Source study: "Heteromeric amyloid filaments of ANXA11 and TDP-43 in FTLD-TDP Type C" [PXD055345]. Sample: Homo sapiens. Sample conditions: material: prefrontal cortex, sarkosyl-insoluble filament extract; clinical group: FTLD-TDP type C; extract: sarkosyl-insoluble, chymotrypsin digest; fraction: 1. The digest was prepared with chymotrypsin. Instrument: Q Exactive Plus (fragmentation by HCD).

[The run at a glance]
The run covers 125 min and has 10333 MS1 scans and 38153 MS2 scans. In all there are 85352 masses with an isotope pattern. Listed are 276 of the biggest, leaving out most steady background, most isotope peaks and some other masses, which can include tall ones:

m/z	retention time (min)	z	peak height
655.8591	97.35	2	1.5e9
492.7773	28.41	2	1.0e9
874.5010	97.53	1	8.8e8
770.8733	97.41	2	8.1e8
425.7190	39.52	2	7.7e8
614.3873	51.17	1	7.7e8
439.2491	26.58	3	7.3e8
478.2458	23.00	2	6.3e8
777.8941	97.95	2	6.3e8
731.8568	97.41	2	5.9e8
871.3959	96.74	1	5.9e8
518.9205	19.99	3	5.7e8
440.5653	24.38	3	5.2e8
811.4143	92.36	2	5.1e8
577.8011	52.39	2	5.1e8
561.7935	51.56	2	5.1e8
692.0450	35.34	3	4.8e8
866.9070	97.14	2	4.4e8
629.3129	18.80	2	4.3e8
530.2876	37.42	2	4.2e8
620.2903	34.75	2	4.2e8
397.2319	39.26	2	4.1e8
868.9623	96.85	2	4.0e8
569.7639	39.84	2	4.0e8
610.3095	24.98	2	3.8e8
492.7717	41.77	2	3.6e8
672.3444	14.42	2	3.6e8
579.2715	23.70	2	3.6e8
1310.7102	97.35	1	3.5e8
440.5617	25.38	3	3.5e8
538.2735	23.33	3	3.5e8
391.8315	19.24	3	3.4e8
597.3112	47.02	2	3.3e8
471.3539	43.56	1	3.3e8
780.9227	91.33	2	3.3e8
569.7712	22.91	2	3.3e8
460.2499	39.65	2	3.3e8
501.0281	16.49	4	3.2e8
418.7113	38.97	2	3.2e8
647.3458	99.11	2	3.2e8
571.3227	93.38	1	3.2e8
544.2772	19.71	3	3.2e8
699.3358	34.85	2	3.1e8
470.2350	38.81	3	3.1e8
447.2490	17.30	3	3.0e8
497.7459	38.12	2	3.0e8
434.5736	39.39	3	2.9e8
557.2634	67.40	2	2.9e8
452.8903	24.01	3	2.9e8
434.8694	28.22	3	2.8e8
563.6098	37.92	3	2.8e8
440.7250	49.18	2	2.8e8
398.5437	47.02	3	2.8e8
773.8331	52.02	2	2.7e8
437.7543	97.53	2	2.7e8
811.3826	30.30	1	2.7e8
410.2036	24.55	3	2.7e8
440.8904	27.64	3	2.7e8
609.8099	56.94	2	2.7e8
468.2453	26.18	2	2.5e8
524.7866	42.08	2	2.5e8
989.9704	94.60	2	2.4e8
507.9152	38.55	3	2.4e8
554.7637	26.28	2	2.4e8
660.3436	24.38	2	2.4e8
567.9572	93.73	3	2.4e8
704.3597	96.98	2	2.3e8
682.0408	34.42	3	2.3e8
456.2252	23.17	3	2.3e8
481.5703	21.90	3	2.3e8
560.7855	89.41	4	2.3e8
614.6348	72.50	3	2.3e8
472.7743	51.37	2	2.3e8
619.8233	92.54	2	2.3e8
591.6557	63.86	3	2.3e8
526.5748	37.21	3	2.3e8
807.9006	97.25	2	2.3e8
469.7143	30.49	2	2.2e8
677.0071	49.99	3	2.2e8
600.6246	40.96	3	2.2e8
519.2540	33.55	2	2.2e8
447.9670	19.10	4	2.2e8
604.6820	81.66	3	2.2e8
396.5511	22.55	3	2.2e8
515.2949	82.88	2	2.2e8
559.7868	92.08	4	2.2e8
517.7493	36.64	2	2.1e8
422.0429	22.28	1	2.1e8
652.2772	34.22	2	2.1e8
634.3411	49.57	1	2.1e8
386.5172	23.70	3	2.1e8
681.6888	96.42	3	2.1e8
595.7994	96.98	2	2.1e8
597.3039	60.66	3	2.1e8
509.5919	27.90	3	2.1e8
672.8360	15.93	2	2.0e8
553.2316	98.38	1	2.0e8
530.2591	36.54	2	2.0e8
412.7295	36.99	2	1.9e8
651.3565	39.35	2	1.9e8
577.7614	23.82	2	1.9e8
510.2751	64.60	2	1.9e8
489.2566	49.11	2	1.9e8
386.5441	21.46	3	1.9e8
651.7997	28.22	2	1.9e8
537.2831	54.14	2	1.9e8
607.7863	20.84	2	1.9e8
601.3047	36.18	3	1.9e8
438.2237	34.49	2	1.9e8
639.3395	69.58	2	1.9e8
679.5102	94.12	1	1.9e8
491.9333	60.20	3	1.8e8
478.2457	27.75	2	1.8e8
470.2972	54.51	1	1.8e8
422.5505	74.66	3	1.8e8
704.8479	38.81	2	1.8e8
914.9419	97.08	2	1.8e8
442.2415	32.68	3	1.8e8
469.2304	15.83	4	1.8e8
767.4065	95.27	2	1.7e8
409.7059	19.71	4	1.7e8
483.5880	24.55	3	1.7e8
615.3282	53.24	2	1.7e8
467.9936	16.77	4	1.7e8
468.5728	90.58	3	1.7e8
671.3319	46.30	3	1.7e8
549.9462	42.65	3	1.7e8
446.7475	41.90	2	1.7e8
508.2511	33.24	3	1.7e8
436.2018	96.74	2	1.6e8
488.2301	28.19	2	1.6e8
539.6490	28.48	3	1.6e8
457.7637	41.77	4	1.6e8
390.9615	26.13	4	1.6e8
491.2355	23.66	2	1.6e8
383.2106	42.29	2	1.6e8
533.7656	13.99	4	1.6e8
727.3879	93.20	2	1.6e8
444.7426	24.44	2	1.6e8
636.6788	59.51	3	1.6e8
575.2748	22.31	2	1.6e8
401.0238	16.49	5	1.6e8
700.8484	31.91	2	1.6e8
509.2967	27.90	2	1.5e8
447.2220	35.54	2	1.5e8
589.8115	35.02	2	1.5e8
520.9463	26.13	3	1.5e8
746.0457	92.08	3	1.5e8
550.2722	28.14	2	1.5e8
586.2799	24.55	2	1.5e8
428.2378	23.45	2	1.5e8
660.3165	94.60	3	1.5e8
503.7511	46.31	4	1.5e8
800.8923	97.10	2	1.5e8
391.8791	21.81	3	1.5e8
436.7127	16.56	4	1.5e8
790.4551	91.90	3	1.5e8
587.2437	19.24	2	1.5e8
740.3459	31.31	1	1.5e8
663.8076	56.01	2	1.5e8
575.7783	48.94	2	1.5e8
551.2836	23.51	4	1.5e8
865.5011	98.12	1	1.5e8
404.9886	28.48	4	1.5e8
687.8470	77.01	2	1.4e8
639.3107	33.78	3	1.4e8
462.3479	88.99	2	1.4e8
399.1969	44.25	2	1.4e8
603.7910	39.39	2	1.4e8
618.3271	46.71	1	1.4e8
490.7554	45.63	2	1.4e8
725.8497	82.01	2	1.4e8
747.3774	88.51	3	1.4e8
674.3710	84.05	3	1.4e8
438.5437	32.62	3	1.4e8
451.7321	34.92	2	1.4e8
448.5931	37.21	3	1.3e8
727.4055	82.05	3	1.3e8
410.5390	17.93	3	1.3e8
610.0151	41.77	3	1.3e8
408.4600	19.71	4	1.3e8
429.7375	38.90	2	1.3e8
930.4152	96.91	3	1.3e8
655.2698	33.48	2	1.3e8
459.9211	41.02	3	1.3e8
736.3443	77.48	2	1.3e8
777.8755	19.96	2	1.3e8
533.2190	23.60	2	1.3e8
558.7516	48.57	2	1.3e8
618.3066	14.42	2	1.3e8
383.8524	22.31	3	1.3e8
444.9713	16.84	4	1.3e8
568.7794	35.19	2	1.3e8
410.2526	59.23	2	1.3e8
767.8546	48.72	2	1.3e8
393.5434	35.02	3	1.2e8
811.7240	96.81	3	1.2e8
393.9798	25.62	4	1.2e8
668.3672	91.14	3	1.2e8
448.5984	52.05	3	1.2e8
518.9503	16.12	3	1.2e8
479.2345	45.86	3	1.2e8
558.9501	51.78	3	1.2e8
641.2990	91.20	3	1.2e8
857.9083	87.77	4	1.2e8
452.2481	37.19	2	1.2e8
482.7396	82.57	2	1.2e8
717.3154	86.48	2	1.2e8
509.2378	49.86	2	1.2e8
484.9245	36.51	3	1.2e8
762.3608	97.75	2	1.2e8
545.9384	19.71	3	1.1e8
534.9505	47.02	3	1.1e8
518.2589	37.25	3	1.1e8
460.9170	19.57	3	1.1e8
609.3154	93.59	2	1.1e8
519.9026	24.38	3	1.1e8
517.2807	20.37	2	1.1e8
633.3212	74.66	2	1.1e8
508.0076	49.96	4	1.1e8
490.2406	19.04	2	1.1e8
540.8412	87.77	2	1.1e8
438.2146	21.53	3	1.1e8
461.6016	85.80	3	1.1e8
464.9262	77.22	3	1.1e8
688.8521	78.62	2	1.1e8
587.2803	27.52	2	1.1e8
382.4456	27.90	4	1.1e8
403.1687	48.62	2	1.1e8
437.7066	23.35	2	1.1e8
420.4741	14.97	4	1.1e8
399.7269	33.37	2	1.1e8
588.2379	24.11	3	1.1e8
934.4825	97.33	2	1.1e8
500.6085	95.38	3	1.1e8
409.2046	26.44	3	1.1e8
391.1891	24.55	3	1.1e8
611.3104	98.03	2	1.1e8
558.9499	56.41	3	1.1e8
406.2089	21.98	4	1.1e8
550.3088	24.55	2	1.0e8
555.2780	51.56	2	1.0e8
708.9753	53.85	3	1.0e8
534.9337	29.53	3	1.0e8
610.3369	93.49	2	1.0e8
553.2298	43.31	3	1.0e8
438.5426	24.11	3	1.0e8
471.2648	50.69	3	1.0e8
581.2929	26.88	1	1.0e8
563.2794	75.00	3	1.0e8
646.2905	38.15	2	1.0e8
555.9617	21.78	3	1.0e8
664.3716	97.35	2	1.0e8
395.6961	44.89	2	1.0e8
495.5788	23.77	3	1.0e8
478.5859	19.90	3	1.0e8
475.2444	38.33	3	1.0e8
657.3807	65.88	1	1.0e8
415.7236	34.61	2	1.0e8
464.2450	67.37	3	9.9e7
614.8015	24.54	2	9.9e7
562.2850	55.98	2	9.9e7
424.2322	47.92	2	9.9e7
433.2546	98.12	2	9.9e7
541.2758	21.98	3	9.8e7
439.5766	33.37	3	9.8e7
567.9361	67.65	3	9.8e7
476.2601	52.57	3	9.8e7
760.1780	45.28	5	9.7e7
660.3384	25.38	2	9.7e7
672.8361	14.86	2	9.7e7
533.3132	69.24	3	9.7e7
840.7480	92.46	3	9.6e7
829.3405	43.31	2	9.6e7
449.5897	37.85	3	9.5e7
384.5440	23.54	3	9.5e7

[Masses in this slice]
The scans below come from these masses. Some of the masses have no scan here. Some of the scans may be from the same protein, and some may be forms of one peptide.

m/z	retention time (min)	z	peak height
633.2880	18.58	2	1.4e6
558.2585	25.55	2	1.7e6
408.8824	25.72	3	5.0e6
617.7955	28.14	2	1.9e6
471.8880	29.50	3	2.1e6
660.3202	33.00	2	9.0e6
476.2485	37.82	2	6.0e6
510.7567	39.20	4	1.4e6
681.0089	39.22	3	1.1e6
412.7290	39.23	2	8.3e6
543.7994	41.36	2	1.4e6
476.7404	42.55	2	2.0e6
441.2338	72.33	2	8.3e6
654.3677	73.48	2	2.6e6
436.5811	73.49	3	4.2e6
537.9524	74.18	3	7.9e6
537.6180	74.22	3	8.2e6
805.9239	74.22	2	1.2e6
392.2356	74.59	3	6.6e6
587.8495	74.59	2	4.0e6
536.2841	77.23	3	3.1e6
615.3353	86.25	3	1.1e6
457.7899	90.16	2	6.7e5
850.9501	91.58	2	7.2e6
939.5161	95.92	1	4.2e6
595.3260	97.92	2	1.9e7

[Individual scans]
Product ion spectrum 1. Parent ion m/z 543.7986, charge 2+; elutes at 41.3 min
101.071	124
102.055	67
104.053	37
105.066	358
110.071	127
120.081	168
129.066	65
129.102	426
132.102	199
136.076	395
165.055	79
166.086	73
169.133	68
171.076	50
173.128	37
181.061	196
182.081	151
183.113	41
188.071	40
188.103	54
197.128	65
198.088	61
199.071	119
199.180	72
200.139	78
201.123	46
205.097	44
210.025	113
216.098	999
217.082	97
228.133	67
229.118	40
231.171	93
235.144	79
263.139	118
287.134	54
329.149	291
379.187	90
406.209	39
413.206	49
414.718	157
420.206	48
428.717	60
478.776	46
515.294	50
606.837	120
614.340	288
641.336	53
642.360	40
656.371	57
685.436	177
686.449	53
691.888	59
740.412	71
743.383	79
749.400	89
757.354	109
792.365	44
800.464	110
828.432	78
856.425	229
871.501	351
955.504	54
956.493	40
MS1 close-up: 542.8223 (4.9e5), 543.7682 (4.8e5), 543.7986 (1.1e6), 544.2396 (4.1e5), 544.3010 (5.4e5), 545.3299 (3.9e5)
What it could be: {"SQADARQVVL": 0.99}
From: Guanine nucleotide-binding protein-like 3 (GNL3, Q9BVP2)
Interpreted peaks: y1 = 132.102; y2 = 231.171; y6 = 685.436; y7 = 800.464; y8 = 871.501; b2 = 216.098; b3 = 287.134; b7 = 757.354; b7++ = 379.187; b8 = 856.425; b8++ = 428.717; b9 = 955.504; b2-H2O = 198.088; b2-NH3 = 199.071; b8-NH3++ = 420.206; a2 = 188.103; a8 = 828.432; Q immonium = 101.071

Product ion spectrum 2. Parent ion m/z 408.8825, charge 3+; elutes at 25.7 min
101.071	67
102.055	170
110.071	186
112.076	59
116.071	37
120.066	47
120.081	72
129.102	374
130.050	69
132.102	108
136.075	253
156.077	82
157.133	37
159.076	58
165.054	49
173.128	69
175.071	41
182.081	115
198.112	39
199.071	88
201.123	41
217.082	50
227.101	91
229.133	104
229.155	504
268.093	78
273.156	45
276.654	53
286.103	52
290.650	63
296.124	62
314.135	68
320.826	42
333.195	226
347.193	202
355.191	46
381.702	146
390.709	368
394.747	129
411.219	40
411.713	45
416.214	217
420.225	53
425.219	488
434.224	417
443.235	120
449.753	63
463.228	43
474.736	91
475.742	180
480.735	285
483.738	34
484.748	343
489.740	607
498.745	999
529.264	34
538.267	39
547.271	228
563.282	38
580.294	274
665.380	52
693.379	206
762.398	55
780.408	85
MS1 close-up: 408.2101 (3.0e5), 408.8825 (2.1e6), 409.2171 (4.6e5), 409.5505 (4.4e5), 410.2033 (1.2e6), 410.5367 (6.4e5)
What it could be: {"ASQRHLSSEPL": 0.99}
From: NADH-ubiquinone oxidoreductase chain 4 (MT-ND4, P03905)
Interpreted peaks: y1 = 132.102; y2 = 229.155; b2 = 159.076; b4 = 443.235; b5 = 580.294; b5++ = 290.650; b6 = 693.379; b6++ = 347.193; b7 = 780.408; b7++ = 390.709; b8++ = 434.224; b9++ = 498.745; b10++ = 547.271; b4-H2O = 425.219; b7-H2O = 762.398; b7-H2O++ = 381.702; b9-H2O++ = 489.740; b10-H2O++ = 538.267; a6 = 665.380; int LS-CO = 173.128; int SS = 175.071; int SE-H2O = 199.071; int LS = 201.123; int SE = 217.082; int EP = 227.101; int SEP-H2O = 296.124; int SEP = 314.135; Q immonium = 101.071; E immonium = 102.055; H immonium = 110.071

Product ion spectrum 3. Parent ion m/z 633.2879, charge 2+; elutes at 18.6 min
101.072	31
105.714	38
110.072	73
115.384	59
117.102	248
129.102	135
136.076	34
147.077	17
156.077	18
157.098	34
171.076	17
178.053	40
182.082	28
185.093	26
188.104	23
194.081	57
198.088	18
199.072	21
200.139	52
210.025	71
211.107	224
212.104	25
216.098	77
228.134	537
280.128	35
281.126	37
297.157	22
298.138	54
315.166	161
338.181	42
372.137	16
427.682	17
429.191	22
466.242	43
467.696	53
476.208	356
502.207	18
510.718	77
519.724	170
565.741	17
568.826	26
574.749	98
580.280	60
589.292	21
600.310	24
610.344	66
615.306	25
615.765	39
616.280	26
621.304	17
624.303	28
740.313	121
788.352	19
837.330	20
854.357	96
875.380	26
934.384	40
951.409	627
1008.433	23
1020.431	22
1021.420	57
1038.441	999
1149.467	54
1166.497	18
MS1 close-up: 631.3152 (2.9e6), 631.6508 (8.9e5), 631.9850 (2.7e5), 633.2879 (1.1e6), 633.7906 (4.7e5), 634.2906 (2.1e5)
What it could be: {"VQSPNC[+57.0215]NQRY": 0.99}
From: Mothers against decapentaplegic homolog 2 (SMAD2, Q15796) (or a close relative)
Interpreted peaks: y1 = 182.082; y2 = 338.181; y3 = 466.242; y4 = 580.280; y5 = 740.313; y6 = 854.357; y6++ = 427.682; y7 = 951.409; y7++ = 476.208; y8 = 1038.441; y8++ = 519.724; y9 = 1166.497; b2 = 228.134; b3 = 315.166; y6-NH3 = 837.330; y7-NH3 = 934.384; y7-NH3++ = 467.696; y8-H2O = 1020.431; y8-NH3 = 1021.420; y8-H2O++ = 510.718; y9-NH3 = 1149.467; y9-H2O++ = 574.749; b2-NH3 = 211.107; b3-H2O = 297.157; b3-NH3 = 298.138; a2 = 200.139; int SP-CO = 157.098; int SP = 185.093; int QS-CO = 188.104; int QS-H2O = 198.088; int PN = 212.104; int QS = 216.098; Q immonium = 101.072; Y immonium = 136.076

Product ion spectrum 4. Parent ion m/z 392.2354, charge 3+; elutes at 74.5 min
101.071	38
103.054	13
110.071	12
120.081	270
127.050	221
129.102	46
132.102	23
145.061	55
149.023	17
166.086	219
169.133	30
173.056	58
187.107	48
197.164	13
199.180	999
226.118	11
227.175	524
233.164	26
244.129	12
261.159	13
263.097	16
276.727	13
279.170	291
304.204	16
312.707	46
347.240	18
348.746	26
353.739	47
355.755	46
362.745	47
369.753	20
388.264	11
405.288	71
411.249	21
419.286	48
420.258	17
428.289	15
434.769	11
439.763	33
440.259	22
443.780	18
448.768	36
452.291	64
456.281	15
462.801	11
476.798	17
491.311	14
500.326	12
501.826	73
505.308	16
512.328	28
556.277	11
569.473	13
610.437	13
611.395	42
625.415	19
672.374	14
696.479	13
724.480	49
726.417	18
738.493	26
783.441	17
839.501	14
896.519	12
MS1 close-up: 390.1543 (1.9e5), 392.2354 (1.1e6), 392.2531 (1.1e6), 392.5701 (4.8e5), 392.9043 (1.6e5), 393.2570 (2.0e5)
What it could be: {"GDVQRVKILF": 0.99}
From: Polypyrimidine tract-binding protein 1 (PTBP1, P26599)
Interpreted peaks: y1 = 166.086; y2 = 279.170; y6++ = 388.264; y7++ = 452.291; y8++ = 501.826; b2 = 173.056; b5 = 556.277; b7 = 783.441; b8 = 896.519; b8++ = 448.768; b9++ = 505.308; y2-H2O = 261.159; y7-NH3++ = 443.780; b8-H2O++ = 439.763; b8-NH3++ = 440.259; a2 = 145.061; a3 = 244.129; int QRVK = 512.328; Q immonium = 101.071; F immonium = 120.081

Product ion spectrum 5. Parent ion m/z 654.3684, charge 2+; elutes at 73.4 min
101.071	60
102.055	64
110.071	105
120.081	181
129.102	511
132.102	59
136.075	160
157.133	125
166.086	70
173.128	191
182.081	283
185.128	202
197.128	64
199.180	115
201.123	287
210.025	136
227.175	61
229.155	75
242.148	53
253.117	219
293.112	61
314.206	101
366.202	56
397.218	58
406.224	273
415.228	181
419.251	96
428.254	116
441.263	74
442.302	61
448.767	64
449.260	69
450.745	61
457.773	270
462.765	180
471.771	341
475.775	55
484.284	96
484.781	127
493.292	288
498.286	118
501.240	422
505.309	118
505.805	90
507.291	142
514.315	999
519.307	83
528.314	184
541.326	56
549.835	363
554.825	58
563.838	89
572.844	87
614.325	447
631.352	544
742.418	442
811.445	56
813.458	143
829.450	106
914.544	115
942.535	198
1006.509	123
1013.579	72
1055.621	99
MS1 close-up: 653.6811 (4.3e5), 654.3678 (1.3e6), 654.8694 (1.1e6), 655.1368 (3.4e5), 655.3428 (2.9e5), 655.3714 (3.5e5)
What it could be: {"RQTDLKSLIAY": 0.99}
From: NADH-ubiquinone oxidoreductase chain 4 (MT-ND4, P03905)
Interpreted peaks: y1 = 182.081; y2 = 253.117; y3 = 366.202; b4 = 501.240; b5 = 614.325; b6 = 742.418; b7 = 829.450; b7++ = 415.228; b8 = 942.535; b8++ = 471.771; b9 = 1055.621; b9++ = 528.314; b7-H2O = 811.445; b7-H2O++ = 406.224; b8-H2O++ = 462.765; b9-H2O++ = 519.307; b10-H2O++ = 554.825; a8 = 914.544; int SLI = 314.206; int LKSL = 442.302; Q immonium = 101.071; Y immonium = 136.075

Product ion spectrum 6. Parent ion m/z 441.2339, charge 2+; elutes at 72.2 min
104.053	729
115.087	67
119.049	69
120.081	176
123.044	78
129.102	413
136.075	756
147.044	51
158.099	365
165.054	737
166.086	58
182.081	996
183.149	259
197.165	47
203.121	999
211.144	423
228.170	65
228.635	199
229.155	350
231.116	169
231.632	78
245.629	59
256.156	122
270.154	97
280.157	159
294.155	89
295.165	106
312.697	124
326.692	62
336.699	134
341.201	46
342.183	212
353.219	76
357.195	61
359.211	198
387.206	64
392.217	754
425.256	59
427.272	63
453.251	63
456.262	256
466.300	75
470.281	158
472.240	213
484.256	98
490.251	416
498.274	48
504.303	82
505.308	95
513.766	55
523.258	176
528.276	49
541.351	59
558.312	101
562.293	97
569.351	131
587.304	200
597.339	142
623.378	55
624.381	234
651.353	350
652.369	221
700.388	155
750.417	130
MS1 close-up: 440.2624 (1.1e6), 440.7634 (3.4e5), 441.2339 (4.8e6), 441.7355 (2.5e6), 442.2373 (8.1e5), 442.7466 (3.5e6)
What it could be: {"MVKMPLY": 0.99}
From: NADH-ubiquinone oxidoreductase chain 4 (MT-ND4, P03905)
Interpreted peaks: y1 = 182.081; y2 = 295.165; y3 = 392.217; y4 = 523.258; y5 = 651.353; y6 = 750.417; b2 = 231.116; b3 = 359.211; b4 = 490.251; b4++ = 245.629; b5 = 587.304; b5++ = 294.155; b6 = 700.388; b3-H2O = 341.201; b3-NH3 = 342.183; b4-H2O = 472.240; a2 = 203.121; int PL-CO = 183.149; int PL = 211.144; int VK = 228.170; int KMP = 357.195; int VKMP = 456.262; int KMPL = 470.281; M immonium = 104.053; Y immonium = 136.075

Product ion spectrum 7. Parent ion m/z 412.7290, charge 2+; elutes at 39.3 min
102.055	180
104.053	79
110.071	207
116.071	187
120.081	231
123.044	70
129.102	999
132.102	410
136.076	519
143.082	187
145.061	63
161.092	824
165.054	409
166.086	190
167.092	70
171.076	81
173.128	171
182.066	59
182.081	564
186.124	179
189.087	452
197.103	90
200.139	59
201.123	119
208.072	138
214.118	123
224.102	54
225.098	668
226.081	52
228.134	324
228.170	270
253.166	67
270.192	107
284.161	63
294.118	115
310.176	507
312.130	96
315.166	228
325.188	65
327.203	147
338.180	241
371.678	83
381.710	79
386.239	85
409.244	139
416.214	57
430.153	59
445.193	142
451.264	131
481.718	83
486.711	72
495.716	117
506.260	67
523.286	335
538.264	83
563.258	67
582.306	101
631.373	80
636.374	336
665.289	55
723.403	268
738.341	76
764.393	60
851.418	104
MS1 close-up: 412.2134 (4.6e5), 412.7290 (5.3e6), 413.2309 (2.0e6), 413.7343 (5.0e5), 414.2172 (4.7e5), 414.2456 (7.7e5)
What it could be: {"TSLNVKY": 0.99}
From: Polypyrimidine tract-binding protein 1 (PTBP1, P26599) (or a close relative)
Interpreted peaks: y1 = 182.081; y2 = 310.176; y3 = 409.244; y4 = 523.286; y5 = 636.374; y6 = 723.403; b2 = 189.087; b4 = 416.214; y4-NH3 = 506.260; b2-H2O = 171.076; b3-H2O = 284.161; a2 = 161.092; int SLN = 315.166; int LNV = 327.203; Y immonium = 136.076

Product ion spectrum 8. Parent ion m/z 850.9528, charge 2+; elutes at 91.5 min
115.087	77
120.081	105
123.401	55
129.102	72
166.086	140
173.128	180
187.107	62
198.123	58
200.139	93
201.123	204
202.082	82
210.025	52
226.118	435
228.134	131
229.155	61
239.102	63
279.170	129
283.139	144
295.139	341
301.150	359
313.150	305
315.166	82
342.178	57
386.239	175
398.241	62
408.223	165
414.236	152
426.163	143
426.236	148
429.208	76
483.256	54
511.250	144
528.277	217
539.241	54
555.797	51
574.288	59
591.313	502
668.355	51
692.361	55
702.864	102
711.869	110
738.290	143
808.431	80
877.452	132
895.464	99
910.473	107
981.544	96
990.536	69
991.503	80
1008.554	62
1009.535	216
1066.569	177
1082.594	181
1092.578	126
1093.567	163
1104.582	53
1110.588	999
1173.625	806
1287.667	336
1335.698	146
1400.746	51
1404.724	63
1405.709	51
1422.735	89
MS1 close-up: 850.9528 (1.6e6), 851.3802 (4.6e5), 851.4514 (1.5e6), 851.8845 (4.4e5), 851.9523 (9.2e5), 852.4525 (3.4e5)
What it could be: {"VSNLNPERVTPQSLF": 0.99}
From: Polypyrimidine tract-binding protein 1 (PTBP1, P26599)
Interpreted peaks: y1 = 166.086; y2 = 279.170; y5 = 591.313; y6 = 692.361; y10 = 1173.625; y11 = 1287.667; y12 = 1400.746; b2 = 187.107; b3 = 301.150; b4 = 414.236; b5 = 528.277; b8 = 910.473; b9 = 1009.535; b10 = 1110.588; b10++ = 555.797; b12 = 1335.698; b12++ = 668.355; b13 = 1422.735; b13++ = 711.869; y5-NH3 = 574.288; b3-H2O = 283.139; b5-NH3 = 511.250; b10-H2O = 1092.578; b10-NH3 = 1093.567; b13-H2O = 1404.724; b13-NH3 = 1405.709; b13-H2O++ = 702.864; a4 = 386.239; a9 = 981.544; a10 = 1082.594; int VT-CO = 173.128; int PQ-CO = 198.123; int NL-CO = 200.139; int VT = 201.123; int SN = 202.082; int PQ = 226.118; int NL = 228.134; int PQS-H2O = 295.139; int PQS = 313.150; int SNL = 315.166; int NLN = 342.178; int VTPQ = 426.236; int SNLN = 429.208; F immonium = 120.081

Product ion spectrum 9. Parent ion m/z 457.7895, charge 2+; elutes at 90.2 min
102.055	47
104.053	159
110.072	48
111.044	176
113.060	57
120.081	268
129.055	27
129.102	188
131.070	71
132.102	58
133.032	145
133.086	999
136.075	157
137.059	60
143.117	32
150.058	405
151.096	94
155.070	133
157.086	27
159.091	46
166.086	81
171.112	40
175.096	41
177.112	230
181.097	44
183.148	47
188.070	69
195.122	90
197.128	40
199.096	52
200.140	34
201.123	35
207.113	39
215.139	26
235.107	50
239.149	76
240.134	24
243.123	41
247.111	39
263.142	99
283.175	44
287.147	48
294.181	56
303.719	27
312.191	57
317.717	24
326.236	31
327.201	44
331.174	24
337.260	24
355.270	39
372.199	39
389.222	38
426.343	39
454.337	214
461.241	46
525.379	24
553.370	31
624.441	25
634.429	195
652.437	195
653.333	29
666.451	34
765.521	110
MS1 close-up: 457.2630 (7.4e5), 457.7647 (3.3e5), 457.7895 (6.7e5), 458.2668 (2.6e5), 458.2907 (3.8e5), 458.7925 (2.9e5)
What it could be: {"KLIVPTIM": 0.99}
From: NADH-ubiquinone oxidoreductase chain 4 (MT-ND4, P03905)
Interpreted peaks: y1 = 150.058; y2 = 263.142; y4 = 461.241; b3 = 355.270; b4 = 454.337; b6 = 652.437; b7 = 765.521; b3-H2O = 337.260; b6-H2O = 634.429; b6-H2O++ = 317.717; a4 = 426.343; a6 = 624.441; int PTI-H2O = 294.181; int PTI = 312.191; M immonium = 104.053

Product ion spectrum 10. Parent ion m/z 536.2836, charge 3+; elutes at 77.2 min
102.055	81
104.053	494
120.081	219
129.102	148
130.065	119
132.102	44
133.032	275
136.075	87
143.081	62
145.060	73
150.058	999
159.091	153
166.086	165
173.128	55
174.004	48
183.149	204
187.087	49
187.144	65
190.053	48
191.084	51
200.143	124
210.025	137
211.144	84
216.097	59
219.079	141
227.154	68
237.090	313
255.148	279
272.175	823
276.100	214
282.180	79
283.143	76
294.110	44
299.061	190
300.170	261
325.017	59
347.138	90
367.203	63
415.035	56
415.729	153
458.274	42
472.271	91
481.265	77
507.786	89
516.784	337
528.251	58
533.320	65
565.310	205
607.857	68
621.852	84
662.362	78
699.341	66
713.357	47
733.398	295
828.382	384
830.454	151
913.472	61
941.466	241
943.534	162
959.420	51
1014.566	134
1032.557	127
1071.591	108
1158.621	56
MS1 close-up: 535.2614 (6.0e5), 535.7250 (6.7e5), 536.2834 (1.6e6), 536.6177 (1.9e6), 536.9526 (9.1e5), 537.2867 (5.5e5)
What it could be: {"WLPKAHVEAPIAGSM": 0.99}
From: NADH-ubiquinone oxidoreductase chain 4 (MT-ND4, P03905)
Interpreted peaks: y1 = 150.058; y2 = 237.090; y3 = 294.110; b2 = 300.170; b8++ = 481.265; b9 = 1032.557; b9++ = 516.784; b10++ = 565.310; b11++ = 621.852; y2-H2O = 219.079; y3-H2O = 276.100; y4-H2O = 347.138; a2 = 272.175; int GS = 145.060; int LP-CO = 183.149; int LP = 211.144; int AGS = 216.097; int API = 282.180; int PKAHV = 533.320; int PKAHVE = 662.362; E immonium = 102.055; M immonium = 104.053; W immonium = 159.091

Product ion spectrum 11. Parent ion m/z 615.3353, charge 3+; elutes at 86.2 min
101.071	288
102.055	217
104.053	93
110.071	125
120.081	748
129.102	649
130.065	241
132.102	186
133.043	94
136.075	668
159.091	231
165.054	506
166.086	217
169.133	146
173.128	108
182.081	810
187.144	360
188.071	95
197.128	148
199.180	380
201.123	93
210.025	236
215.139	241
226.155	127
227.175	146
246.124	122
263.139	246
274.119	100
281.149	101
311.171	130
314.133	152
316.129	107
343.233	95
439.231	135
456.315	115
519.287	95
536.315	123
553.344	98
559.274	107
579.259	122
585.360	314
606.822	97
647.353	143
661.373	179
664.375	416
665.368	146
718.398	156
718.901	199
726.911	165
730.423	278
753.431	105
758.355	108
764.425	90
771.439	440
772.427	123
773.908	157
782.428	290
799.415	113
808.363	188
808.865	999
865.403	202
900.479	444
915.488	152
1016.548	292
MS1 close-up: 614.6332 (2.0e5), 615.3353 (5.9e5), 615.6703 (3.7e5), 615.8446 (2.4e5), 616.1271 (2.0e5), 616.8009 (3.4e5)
What it could be: {"KTILEWEPKPVNQVY": 0.99}
From: Tissue factor (F3, P13726)
Interpreted peaks: y1 = 182.081; y2 = 281.149; b3 = 343.233; b4 = 456.315; b5 = 585.360; b6 = 771.439; b7 = 900.479; b11++ = 661.373; b12++ = 718.398; b13++ = 782.428; y2-H2O = 263.139; y13-NH3++ = 799.415; b6-H2O = 753.431; b13-NH3++ = 773.908; int PVN = 311.171; int PVNQ = 439.231; int PKPVN = 536.315; int PKPVNQ = 664.375; Q immonium = 101.071; E immonium = 102.055; Y immonium = 136.075; W immonium = 159.091; b12++ iso1 = 718.901

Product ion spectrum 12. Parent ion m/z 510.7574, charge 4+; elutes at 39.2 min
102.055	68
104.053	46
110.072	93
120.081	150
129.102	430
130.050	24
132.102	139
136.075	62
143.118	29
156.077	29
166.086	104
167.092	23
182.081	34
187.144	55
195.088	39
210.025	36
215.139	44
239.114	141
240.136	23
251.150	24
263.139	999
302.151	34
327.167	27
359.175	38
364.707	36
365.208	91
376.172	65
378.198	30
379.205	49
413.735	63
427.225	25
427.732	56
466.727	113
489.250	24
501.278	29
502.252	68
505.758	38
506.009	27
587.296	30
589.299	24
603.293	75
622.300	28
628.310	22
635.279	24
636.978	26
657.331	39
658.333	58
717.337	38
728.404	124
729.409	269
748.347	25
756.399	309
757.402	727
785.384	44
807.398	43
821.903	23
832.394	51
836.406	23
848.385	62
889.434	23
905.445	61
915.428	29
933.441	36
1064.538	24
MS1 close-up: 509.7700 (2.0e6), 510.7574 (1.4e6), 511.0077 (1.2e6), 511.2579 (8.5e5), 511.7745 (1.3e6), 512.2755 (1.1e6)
What it could be: {"THHINNMKPSFTRENTL": 0.99}
From: NADH-ubiquinone oxidoreductase chain 4 (MT-ND4, P03905)
Interpreted peaks: y1 = 132.102; y9 = 1064.538; b2 = 239.114; b3 = 376.172; b4 = 489.250; b5 = 603.293; b5++ = 302.151; b6 = 717.337; b6++ = 359.175; b7 = 848.385; b16+++ = 636.978; y2-H2O = 215.139; E immonium = 102.055; M immonium = 104.053; H immonium = 110.072; F immonium = 120.081

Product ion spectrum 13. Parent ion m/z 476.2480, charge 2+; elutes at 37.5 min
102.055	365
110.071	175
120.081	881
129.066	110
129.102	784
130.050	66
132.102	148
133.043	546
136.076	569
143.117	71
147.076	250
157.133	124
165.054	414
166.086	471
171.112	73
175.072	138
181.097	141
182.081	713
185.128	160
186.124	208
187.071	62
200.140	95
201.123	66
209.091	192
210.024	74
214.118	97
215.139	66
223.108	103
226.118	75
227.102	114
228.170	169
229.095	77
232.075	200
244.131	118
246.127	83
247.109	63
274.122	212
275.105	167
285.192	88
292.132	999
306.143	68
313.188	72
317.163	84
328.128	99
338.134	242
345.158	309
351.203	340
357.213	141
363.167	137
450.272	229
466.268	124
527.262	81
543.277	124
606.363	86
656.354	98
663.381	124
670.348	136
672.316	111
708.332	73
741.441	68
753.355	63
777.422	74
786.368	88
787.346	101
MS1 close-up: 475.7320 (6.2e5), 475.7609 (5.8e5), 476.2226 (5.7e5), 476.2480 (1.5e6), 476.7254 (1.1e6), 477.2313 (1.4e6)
What it could be: {"SSNGGVVKGF": 0.99}
From: Polypyrimidine tract-binding protein 1 (PTBP1, P26599)
Interpreted peaks: y1 = 166.086; y2 = 223.108; y3 = 351.203; y4 = 450.272; y6 = 606.363; y7 = 663.381; y8 = 777.422; b2 = 175.072; b4-H2O = 328.128; a2 = 147.076; int GGV = 214.118; int NGG = 229.095; int VKG = 285.192; int GGVV = 313.188; F immonium = 120.081

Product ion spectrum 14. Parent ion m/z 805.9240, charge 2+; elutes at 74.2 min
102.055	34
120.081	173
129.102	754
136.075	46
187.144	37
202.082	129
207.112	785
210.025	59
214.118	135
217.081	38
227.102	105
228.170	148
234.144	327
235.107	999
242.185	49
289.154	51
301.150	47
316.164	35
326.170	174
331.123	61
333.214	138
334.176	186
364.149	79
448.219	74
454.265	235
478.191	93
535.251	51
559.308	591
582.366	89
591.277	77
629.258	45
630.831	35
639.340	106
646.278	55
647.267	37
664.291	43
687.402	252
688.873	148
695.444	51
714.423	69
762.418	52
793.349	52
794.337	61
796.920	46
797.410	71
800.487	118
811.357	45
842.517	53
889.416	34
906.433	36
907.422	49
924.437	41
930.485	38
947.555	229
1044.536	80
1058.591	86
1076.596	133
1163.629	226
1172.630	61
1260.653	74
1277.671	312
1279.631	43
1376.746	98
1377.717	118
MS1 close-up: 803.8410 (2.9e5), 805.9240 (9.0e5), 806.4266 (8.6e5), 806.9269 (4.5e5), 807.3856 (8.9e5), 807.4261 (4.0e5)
What it could be: {"SFVNSEFLKPEVKS": 0.99}
From: Isoform Beta-II of Protein kinase C beta type (PRKCB, P05771-2)
Interpreted peaks: y2 = 234.144; y3 = 333.214; y5 = 559.308; y6 = 687.402; y7 = 800.487; y8 = 947.555; y9 = 1076.596; y10 = 1163.629; y11 = 1277.671; y11++ = 639.340; y12 = 1376.746; y12++ = 688.873; b2 = 235.107; b3 = 334.176; b4 = 448.219; b5 = 535.251; b6 = 664.291; b7 = 811.357; b8 = 924.437; y9-H2O = 1058.591; y11-NH3 = 1260.653; y11-NH3++ = 630.831; b3-H2O = 316.164; b6-H2O = 646.278; b6-NH3 = 647.267; b7-H2O = 793.349; b7-NH3 = 794.337; b8-H2O = 906.433; b8-NH3 = 907.422; a2 = 207.112; precursor-H2O++ = 796.920; precursor-NH3++ = 797.410; int NS = 202.082; int VN = 214.118; int SE = 217.081; int PE = 227.102; int VK = 228.170; int LK = 242.185; int VNS = 301.150; int PEV = 326.170; int NSE = 331.123; int SEF = 364.149; int KPEV = 454.265; int NSEF = 478.191; E immonium = 102.055; F immonium = 120.081

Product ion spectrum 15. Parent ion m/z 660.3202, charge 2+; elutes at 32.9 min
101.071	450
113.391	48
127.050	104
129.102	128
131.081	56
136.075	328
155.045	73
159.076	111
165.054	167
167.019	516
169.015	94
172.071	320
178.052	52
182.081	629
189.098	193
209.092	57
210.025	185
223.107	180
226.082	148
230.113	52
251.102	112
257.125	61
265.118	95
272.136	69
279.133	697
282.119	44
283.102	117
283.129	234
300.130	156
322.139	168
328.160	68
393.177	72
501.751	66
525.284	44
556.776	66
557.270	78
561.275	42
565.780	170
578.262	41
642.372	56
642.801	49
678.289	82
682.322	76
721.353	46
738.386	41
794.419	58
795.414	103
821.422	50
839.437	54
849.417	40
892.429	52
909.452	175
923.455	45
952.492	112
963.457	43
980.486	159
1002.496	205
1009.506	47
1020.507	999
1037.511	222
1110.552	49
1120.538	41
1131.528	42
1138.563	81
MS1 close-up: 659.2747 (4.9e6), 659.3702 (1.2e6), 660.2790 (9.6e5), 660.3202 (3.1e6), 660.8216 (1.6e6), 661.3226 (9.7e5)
What it could be: {"GNQPERLNAGTY": 0.99}
From: NADH-ubiquinone oxidoreductase chain 4 (MT-ND4, P03905)
Interpreted peaks: y1 = 182.081; y2 = 283.129; y7 = 794.419; y8 = 923.455; y9 = 1020.507; b2 = 172.071; b3 = 300.130; b6 = 682.322; b7 = 795.414; b8 = 909.452; b9 = 980.486; b10 = 1037.511; b11 = 1138.563; y2-H2O = 265.118; y3-H2O = 322.139; y4-H2O = 393.177; y9-H2O = 1002.496; y9-H2O++ = 501.751; y10-NH3 = 1131.528; y10-H2O++ = 565.780; b2-NH3 = 155.045; b3-H2O = 282.119; b3-NH3 = 283.102; b8-NH3 = 892.429; b9-NH3 = 963.457; b11-H2O = 1120.538; b11-NH3++ = 561.275; a3 = 272.136; a9 = 952.492; int GT-CO = 131.081; int GT = 159.076; int AGT = 230.113; Q immonium = 101.071; Y immonium = 136.075

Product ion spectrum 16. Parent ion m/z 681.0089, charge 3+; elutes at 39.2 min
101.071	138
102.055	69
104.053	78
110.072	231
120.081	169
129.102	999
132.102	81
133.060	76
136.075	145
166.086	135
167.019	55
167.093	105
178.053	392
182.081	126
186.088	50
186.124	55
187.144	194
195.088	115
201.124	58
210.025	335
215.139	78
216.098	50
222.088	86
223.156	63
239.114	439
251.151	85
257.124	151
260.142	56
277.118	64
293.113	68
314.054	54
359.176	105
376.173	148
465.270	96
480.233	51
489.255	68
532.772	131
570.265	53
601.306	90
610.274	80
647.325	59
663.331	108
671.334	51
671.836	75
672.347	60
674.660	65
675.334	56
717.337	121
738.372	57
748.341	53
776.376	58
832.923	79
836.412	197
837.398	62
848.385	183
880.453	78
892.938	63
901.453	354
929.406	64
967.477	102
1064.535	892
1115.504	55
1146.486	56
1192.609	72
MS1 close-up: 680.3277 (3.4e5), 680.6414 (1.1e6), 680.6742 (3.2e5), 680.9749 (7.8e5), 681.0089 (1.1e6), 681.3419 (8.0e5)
What it could be: {"THHINNMKPSFTRENTL at M+1": 0.99}
From: NADH-ubiquinone oxidoreductase chain 4 (MT-ND4, P03905)
Interpreted peaks: y1 = 132.102; y7 = 880.453; y8 = 967.477; y9 = 1064.535; y9++ = 532.772; y13++ = 776.376; y14++ = 832.923; y15++ = 901.453; y15+++ = 601.306; b2 = 239.114; b3 = 376.173; b4 = 489.255; b6 = 717.337; b6++ = 359.176; b7 = 848.385; y2-H2O = 215.139; y15-NH3++ = 892.938; b8-NH3++ = 480.233; precursor-H2O+++ = 674.660; int NT = 216.098; int HI-CO = 223.156; int HI = 251.151; int MK = 260.142; E immonium = 102.055; M immonium = 104.053; H immonium = 110.072; F immonium = 120.081

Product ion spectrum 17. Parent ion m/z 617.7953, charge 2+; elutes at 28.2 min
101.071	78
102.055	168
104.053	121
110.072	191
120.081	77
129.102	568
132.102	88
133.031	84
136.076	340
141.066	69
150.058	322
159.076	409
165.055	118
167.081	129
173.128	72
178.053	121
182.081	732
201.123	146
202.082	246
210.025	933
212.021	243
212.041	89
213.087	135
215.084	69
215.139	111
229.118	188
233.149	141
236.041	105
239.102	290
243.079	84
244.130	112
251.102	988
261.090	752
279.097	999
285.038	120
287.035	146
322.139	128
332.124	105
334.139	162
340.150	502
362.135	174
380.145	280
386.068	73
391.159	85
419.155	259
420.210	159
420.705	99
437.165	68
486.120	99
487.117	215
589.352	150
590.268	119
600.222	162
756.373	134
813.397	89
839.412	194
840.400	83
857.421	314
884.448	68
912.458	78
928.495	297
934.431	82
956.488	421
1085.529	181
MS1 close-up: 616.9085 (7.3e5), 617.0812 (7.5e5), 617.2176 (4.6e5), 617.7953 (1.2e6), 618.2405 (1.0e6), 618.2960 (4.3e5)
What it could be: {"SNVNRNATVEM": 0.99}
From: Mothers against decapentaplegic homolog 2 (SMAD2, Q15796)
Interpreted peaks: y1 = 150.058; y2 = 279.097; y8 = 934.431; b2 = 202.082; b7 = 756.373; b8 = 857.421; b9 = 956.488; b10 = 1085.529; y2-H2O = 261.090; b8-H2O = 839.412; b8-NH3 = 840.400; b8-H2O++ = 420.210; b8-NH3++ = 420.705; a9 = 928.495; E immonium = 102.055; M immonium = 104.053

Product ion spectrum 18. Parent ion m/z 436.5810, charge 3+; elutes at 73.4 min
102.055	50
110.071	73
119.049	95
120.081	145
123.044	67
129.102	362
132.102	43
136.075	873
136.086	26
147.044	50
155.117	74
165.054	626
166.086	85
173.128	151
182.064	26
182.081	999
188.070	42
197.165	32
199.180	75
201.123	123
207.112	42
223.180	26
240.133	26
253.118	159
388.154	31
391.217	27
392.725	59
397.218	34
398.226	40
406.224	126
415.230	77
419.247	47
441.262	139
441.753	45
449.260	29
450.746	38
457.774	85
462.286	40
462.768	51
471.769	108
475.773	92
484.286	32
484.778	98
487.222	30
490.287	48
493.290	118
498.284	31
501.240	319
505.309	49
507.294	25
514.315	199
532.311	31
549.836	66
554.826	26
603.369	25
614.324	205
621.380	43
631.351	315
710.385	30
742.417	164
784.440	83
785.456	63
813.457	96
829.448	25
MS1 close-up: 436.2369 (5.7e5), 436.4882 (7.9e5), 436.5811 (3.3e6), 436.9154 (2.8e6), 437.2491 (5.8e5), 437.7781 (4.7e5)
The same neutral mass as scan 5, in a different charge state and at about the same time. Recurring here: that scan's b4, b5, b6, b7, b7++, b8++, y1 and y2.
What it could be: {"RQTDLKSLIAY": 0.99}
From: NADH-ubiquinone oxidoreductase chain 4 (MT-ND4, P03905)
Interpreted peaks: y1 = 182.081; y2 = 253.118; b4 = 501.240; b5 = 614.324; b6 = 742.417; b7 = 829.448; b7++ = 415.230; b8++ = 471.769; b7-H2O++ = 406.224; b8-H2O++ = 462.768; b10-H2O++ = 554.826; int SL-CO = 173.128; int SL = 201.123; Y immonium = 136.075

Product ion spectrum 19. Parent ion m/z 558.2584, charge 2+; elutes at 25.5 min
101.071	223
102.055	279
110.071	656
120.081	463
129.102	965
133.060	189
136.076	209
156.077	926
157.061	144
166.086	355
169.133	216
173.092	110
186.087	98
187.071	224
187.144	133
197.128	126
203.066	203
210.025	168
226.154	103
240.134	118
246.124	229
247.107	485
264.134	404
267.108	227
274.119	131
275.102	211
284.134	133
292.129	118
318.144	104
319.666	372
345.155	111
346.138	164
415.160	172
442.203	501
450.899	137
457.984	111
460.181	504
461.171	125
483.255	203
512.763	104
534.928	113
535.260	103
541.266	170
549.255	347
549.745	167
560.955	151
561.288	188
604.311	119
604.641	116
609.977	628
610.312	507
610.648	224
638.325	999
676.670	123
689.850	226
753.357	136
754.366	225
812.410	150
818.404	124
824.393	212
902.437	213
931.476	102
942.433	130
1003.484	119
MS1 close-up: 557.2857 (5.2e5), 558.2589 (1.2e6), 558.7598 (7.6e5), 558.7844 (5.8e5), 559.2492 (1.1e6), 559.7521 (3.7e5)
What it could be: {"QYADPVSAQH": 0.99}
From: Polypyrimidine tract-binding protein 1 (PTBP1, P26599)
Interpreted peaks: y1 = 156.077; y2 = 284.134; y4 = 442.203; y5 = 541.266; y6 = 638.325; y6++ = 319.666; y7 = 753.357; y8 = 824.393; b2 = 292.129; y2-NH3 = 267.108; b2-H2O = 274.119; b2-NH3 = 275.102; b3-H2O = 345.155; b3-NH3 = 346.138; b4-H2O = 460.181; b9-H2O = 942.433; a1 = 101.071; a2 = 264.134; precursor-H2O++ = 549.255; precursor-NH3++ = 549.745; int PV-CO = 169.133; int AD = 187.071; int PV = 197.128; int PVSAQ = 483.255; H immonium = 110.071; Y immonium = 136.076

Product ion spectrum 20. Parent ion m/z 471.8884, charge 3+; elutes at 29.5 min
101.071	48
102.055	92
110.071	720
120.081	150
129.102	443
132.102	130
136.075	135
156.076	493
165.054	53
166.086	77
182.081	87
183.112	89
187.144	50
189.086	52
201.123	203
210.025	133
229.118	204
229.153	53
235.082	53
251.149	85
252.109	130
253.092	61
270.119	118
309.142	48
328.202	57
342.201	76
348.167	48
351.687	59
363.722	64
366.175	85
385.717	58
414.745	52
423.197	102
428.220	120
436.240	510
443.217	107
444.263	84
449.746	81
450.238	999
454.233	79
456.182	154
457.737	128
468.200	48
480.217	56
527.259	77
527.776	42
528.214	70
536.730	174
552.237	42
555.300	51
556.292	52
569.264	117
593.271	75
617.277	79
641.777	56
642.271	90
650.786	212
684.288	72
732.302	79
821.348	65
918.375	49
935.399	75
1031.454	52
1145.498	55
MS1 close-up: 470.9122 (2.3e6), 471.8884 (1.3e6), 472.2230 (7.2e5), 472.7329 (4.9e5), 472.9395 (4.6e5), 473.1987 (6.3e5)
What it could be: {"IDLHNHDLGENH": 0.99}
From: Polypyrimidine tract-binding protein 1 (PTBP1, P26599)
Interpreted peaks: y1 = 156.076; y2 = 270.119; y4 = 456.182; y5 = 569.264; y6 = 684.288; y7 = 821.348; y8 = 935.399; y8++ = 468.200; y9++ = 536.730; y10++ = 593.271; y11++ = 650.786; b2 = 229.118; b3 = 342.201; b7++ = 423.197; y2-H2O = 252.109; y2-NH3 = 253.092; y5-NH3 = 552.237; y8-NH3 = 918.375; y9-NH3++ = 528.214; y11-H2O++ = 641.777; y11-NH3++ = 642.271; a2 = 201.123; int DLH = 366.175; int DLHN = 480.217; E immonium = 102.055; H immonium = 110.071

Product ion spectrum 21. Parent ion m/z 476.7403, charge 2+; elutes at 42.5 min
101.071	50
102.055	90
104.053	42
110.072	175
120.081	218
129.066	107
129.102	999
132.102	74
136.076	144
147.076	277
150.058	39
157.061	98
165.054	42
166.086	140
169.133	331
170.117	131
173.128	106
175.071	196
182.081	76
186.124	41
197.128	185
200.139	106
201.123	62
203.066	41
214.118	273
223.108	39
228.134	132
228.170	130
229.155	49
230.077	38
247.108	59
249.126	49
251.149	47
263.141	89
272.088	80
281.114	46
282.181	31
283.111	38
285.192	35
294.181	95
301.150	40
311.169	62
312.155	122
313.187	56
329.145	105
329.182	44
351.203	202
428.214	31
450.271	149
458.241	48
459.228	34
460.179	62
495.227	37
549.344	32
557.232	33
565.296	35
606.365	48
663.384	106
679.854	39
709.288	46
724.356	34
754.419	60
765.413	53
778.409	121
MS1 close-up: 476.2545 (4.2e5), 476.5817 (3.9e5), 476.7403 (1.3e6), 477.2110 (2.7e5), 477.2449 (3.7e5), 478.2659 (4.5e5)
Against scan 13, this peptide measures about 0.98 Da heavier. Shared peaks include scan 13's b2, y1, y2, y3, y4, y6 and y7. Moved by the same mass: scan 13's y8 to 778.409.
What it could be: {"SSN[+0.9840]GGVVKGF": 0.99}
From: Polypyrimidine tract-binding protein 1 (PTBP1, P26599)
Interpreted peaks: y1 = 166.086; y2 = 223.108; y3 = 351.203; y4 = 450.271; y5 = 549.344; y6 = 606.365; y7 = 663.384; y8 = 778.409; b2 = 175.071; b2-H2O = 157.061; b3-H2O = 272.088; a2 = 147.076; int GGV = 214.118; int N[+0.9840]GG = 230.077; int VKG = 285.192; int GGVV = 313.187; int N[+0.9840]GGV = 329.145; F immonium = 120.081

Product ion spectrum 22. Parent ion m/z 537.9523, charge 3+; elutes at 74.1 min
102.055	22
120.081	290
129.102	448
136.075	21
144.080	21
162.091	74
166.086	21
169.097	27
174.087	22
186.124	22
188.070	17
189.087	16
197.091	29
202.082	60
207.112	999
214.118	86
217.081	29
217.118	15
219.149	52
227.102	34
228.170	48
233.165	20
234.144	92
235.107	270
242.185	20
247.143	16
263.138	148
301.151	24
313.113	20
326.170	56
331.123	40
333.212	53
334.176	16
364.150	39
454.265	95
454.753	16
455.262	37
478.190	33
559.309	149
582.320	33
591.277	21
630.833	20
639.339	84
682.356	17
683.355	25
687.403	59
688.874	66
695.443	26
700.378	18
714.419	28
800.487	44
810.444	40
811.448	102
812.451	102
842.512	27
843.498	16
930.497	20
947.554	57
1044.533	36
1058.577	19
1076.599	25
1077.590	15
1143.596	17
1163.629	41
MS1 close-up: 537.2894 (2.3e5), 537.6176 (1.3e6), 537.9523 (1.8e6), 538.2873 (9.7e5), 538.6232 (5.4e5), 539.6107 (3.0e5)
What it could be: {"SFVNSEFLKPEVKS at M+1": 0.99}
From: Isoform Beta-II of Protein kinase C beta type (PRKCB, P05771-2)
Interpreted peaks: y2 = 234.144; y3 = 333.212; y5 = 559.309; y6 = 687.403; y7 = 800.487; y8 = 947.554; y9 = 1076.599; y10 = 1163.629; y10++ = 582.320; y11++ = 639.339; y12++ = 688.874; b2 = 235.107; b3 = 334.176; y2-NH3 = 217.118; y9-H2O = 1058.577; a2 = 207.112; int NS-CO = 174.087; int VN-CO = 186.124; int SE-CO = 189.087; int NS = 202.082; int VN = 214.118; int SE = 217.081; int FV-CO = 219.149; int PE = 227.102; int VK = 228.170; int LK = 242.185; int FV = 247.143; int VNS = 301.151; int NSE-H2O = 313.113; int PEV = 326.170; int NSE = 331.123; int SEF = 364.150; int KPEV = 454.265; int NSEF = 478.190; E immonium = 102.055; F immonium = 120.081

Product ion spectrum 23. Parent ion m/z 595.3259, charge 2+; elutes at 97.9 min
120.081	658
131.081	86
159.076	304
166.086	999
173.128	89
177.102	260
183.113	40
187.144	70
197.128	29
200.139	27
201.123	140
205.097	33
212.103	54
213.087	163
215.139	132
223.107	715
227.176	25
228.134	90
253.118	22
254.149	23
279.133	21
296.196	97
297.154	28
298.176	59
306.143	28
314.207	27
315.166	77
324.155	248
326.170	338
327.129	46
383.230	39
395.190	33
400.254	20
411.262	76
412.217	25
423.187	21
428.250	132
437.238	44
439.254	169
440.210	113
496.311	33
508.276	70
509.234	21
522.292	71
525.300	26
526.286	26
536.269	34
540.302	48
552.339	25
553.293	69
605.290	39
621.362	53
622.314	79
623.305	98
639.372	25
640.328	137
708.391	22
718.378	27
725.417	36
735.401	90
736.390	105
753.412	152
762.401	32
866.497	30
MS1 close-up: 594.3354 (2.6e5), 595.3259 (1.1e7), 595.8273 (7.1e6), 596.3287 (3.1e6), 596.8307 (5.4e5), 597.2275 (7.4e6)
What it could be: {"LSLNPDIITGF": 0.99}
From: NADH-ubiquinone oxidoreductase chain 4 (MT-ND4, P03905)
Interpreted peaks: y1 = 166.086; y2 = 223.107; y3 = 324.155; y4 = 437.238; y7 = 762.401; b2 = 201.123; b3 = 314.207; b4 = 428.250; b5 = 525.300; b6 = 640.328; b7 = 753.412; b8 = 866.497; y2-H2O = 205.097; y3-H2O = 306.143; b2-H2O = 183.113; b3-H2O = 296.196; b5-NH3 = 508.276; b6-H2O = 622.314; b6-NH3 = 623.305; b7-H2O = 735.401; b7-NH3 = 736.390; a2 = 173.128; a4 = 400.254; a7 = 725.417; int TG-CO = 131.081; int TG = 159.076; int IT-CO = 187.144; int IT-H2O = 197.128; int LN-CO = 200.139; int NP = 212.103; int PD = 213.087; int IT = 215.139; int II = 227.176; int LN = 228.134; int SLN-H2O = 297.154; int SLN = 315.166; int PDI = 326.170; int NPD = 327.129; int SLNP = 412.217; int PDII = 439.254; int LNPD = 440.210; int PDIIT = 540.302; F immonium = 120.081

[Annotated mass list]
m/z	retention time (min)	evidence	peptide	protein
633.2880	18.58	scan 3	VQSPNC[+57.0215]NQRY	SMAD2 (or a close relative)
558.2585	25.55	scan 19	QYADPVSAQH	PTBP1
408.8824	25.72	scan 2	ASQRHLSSEPL	MT-ND4
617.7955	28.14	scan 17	SNVNRNATVEM	SMAD2
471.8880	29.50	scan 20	IDLHNHDLGENH	PTBP1
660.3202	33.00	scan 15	GNQPERLNAGTY	MT-ND4
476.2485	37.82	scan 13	SSNGGVVKGF	PTBP1
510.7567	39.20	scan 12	THHINNMKPSFTRENTL	MT-ND4
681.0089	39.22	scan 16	THHINNMKPSFTRENTL at M+1	MT-ND4
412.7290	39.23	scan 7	TSLNVKY	PTBP1 (or a close relative)
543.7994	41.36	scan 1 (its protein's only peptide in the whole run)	SQADARQVVL	GNL3 (rests on one peptide)
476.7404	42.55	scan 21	SSN[+0.9840]GGVVKGF	PTBP1
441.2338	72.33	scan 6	MVKMPLY	MT-ND4
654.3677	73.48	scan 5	RQTDLKSLIAY	MT-ND4
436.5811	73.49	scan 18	RQTDLKSLIAY	MT-ND4
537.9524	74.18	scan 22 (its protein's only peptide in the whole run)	SFVNSEFLKPEVKS at M+1	PRKCB (rests on one peptide)
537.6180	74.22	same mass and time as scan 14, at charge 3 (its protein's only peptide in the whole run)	SFVNSEFLKPEVKS	PRKCB (rests on one peptide)
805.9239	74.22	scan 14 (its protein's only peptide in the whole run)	SFVNSEFLKPEVKS	PRKCB (rests on one peptide)
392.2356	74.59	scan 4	GDVQRVKILF	PTBP1
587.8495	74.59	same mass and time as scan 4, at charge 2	GDVQRVKILF	PTBP1
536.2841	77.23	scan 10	WLPKAHVEAPIAGSM	MT-ND4
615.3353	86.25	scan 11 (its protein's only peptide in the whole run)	KTILEWEPKPVNQVY	F3 (rests on one peptide)
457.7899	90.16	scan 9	KLIVPTIM	MT-ND4
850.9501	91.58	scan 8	VSNLNPERVTPQSLF	PTBP1
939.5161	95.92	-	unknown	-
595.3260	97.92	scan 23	LSLNPDIITGF	MT-ND4

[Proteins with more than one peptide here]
- Scans 2, 5, 6, 9, 10, 12, 15, 16, 18 and 23: 8 peptides of NADH-ubiquinone oxidoreductase chain 4 (MT-ND4, P03905). These scans cover residues 3-10, 79-89, 137-148, 204-210, 215-229, 278-288, 420-436 and 447-457 of its 459 residues.
- Scans 3 and 17: 2 peptides of Mothers against decapentaplegic homolog 2 (SMAD2, Q15796). These scans cover residues 317-327 and 357-366 of its 467 residues. 1 of the peptides could also come from a close relative.
- Scans 4, 7, 8, 13, 19, 20 and 21: 6 peptides of Polypyrimidine tract-binding protein 1 (PTBP1, P26599). These scans cover residues 227-236, 261-267, 367-381, 388-397, 501-510 and 535-546 of its 557 residues. 1 of the peptides could also come from a close relative.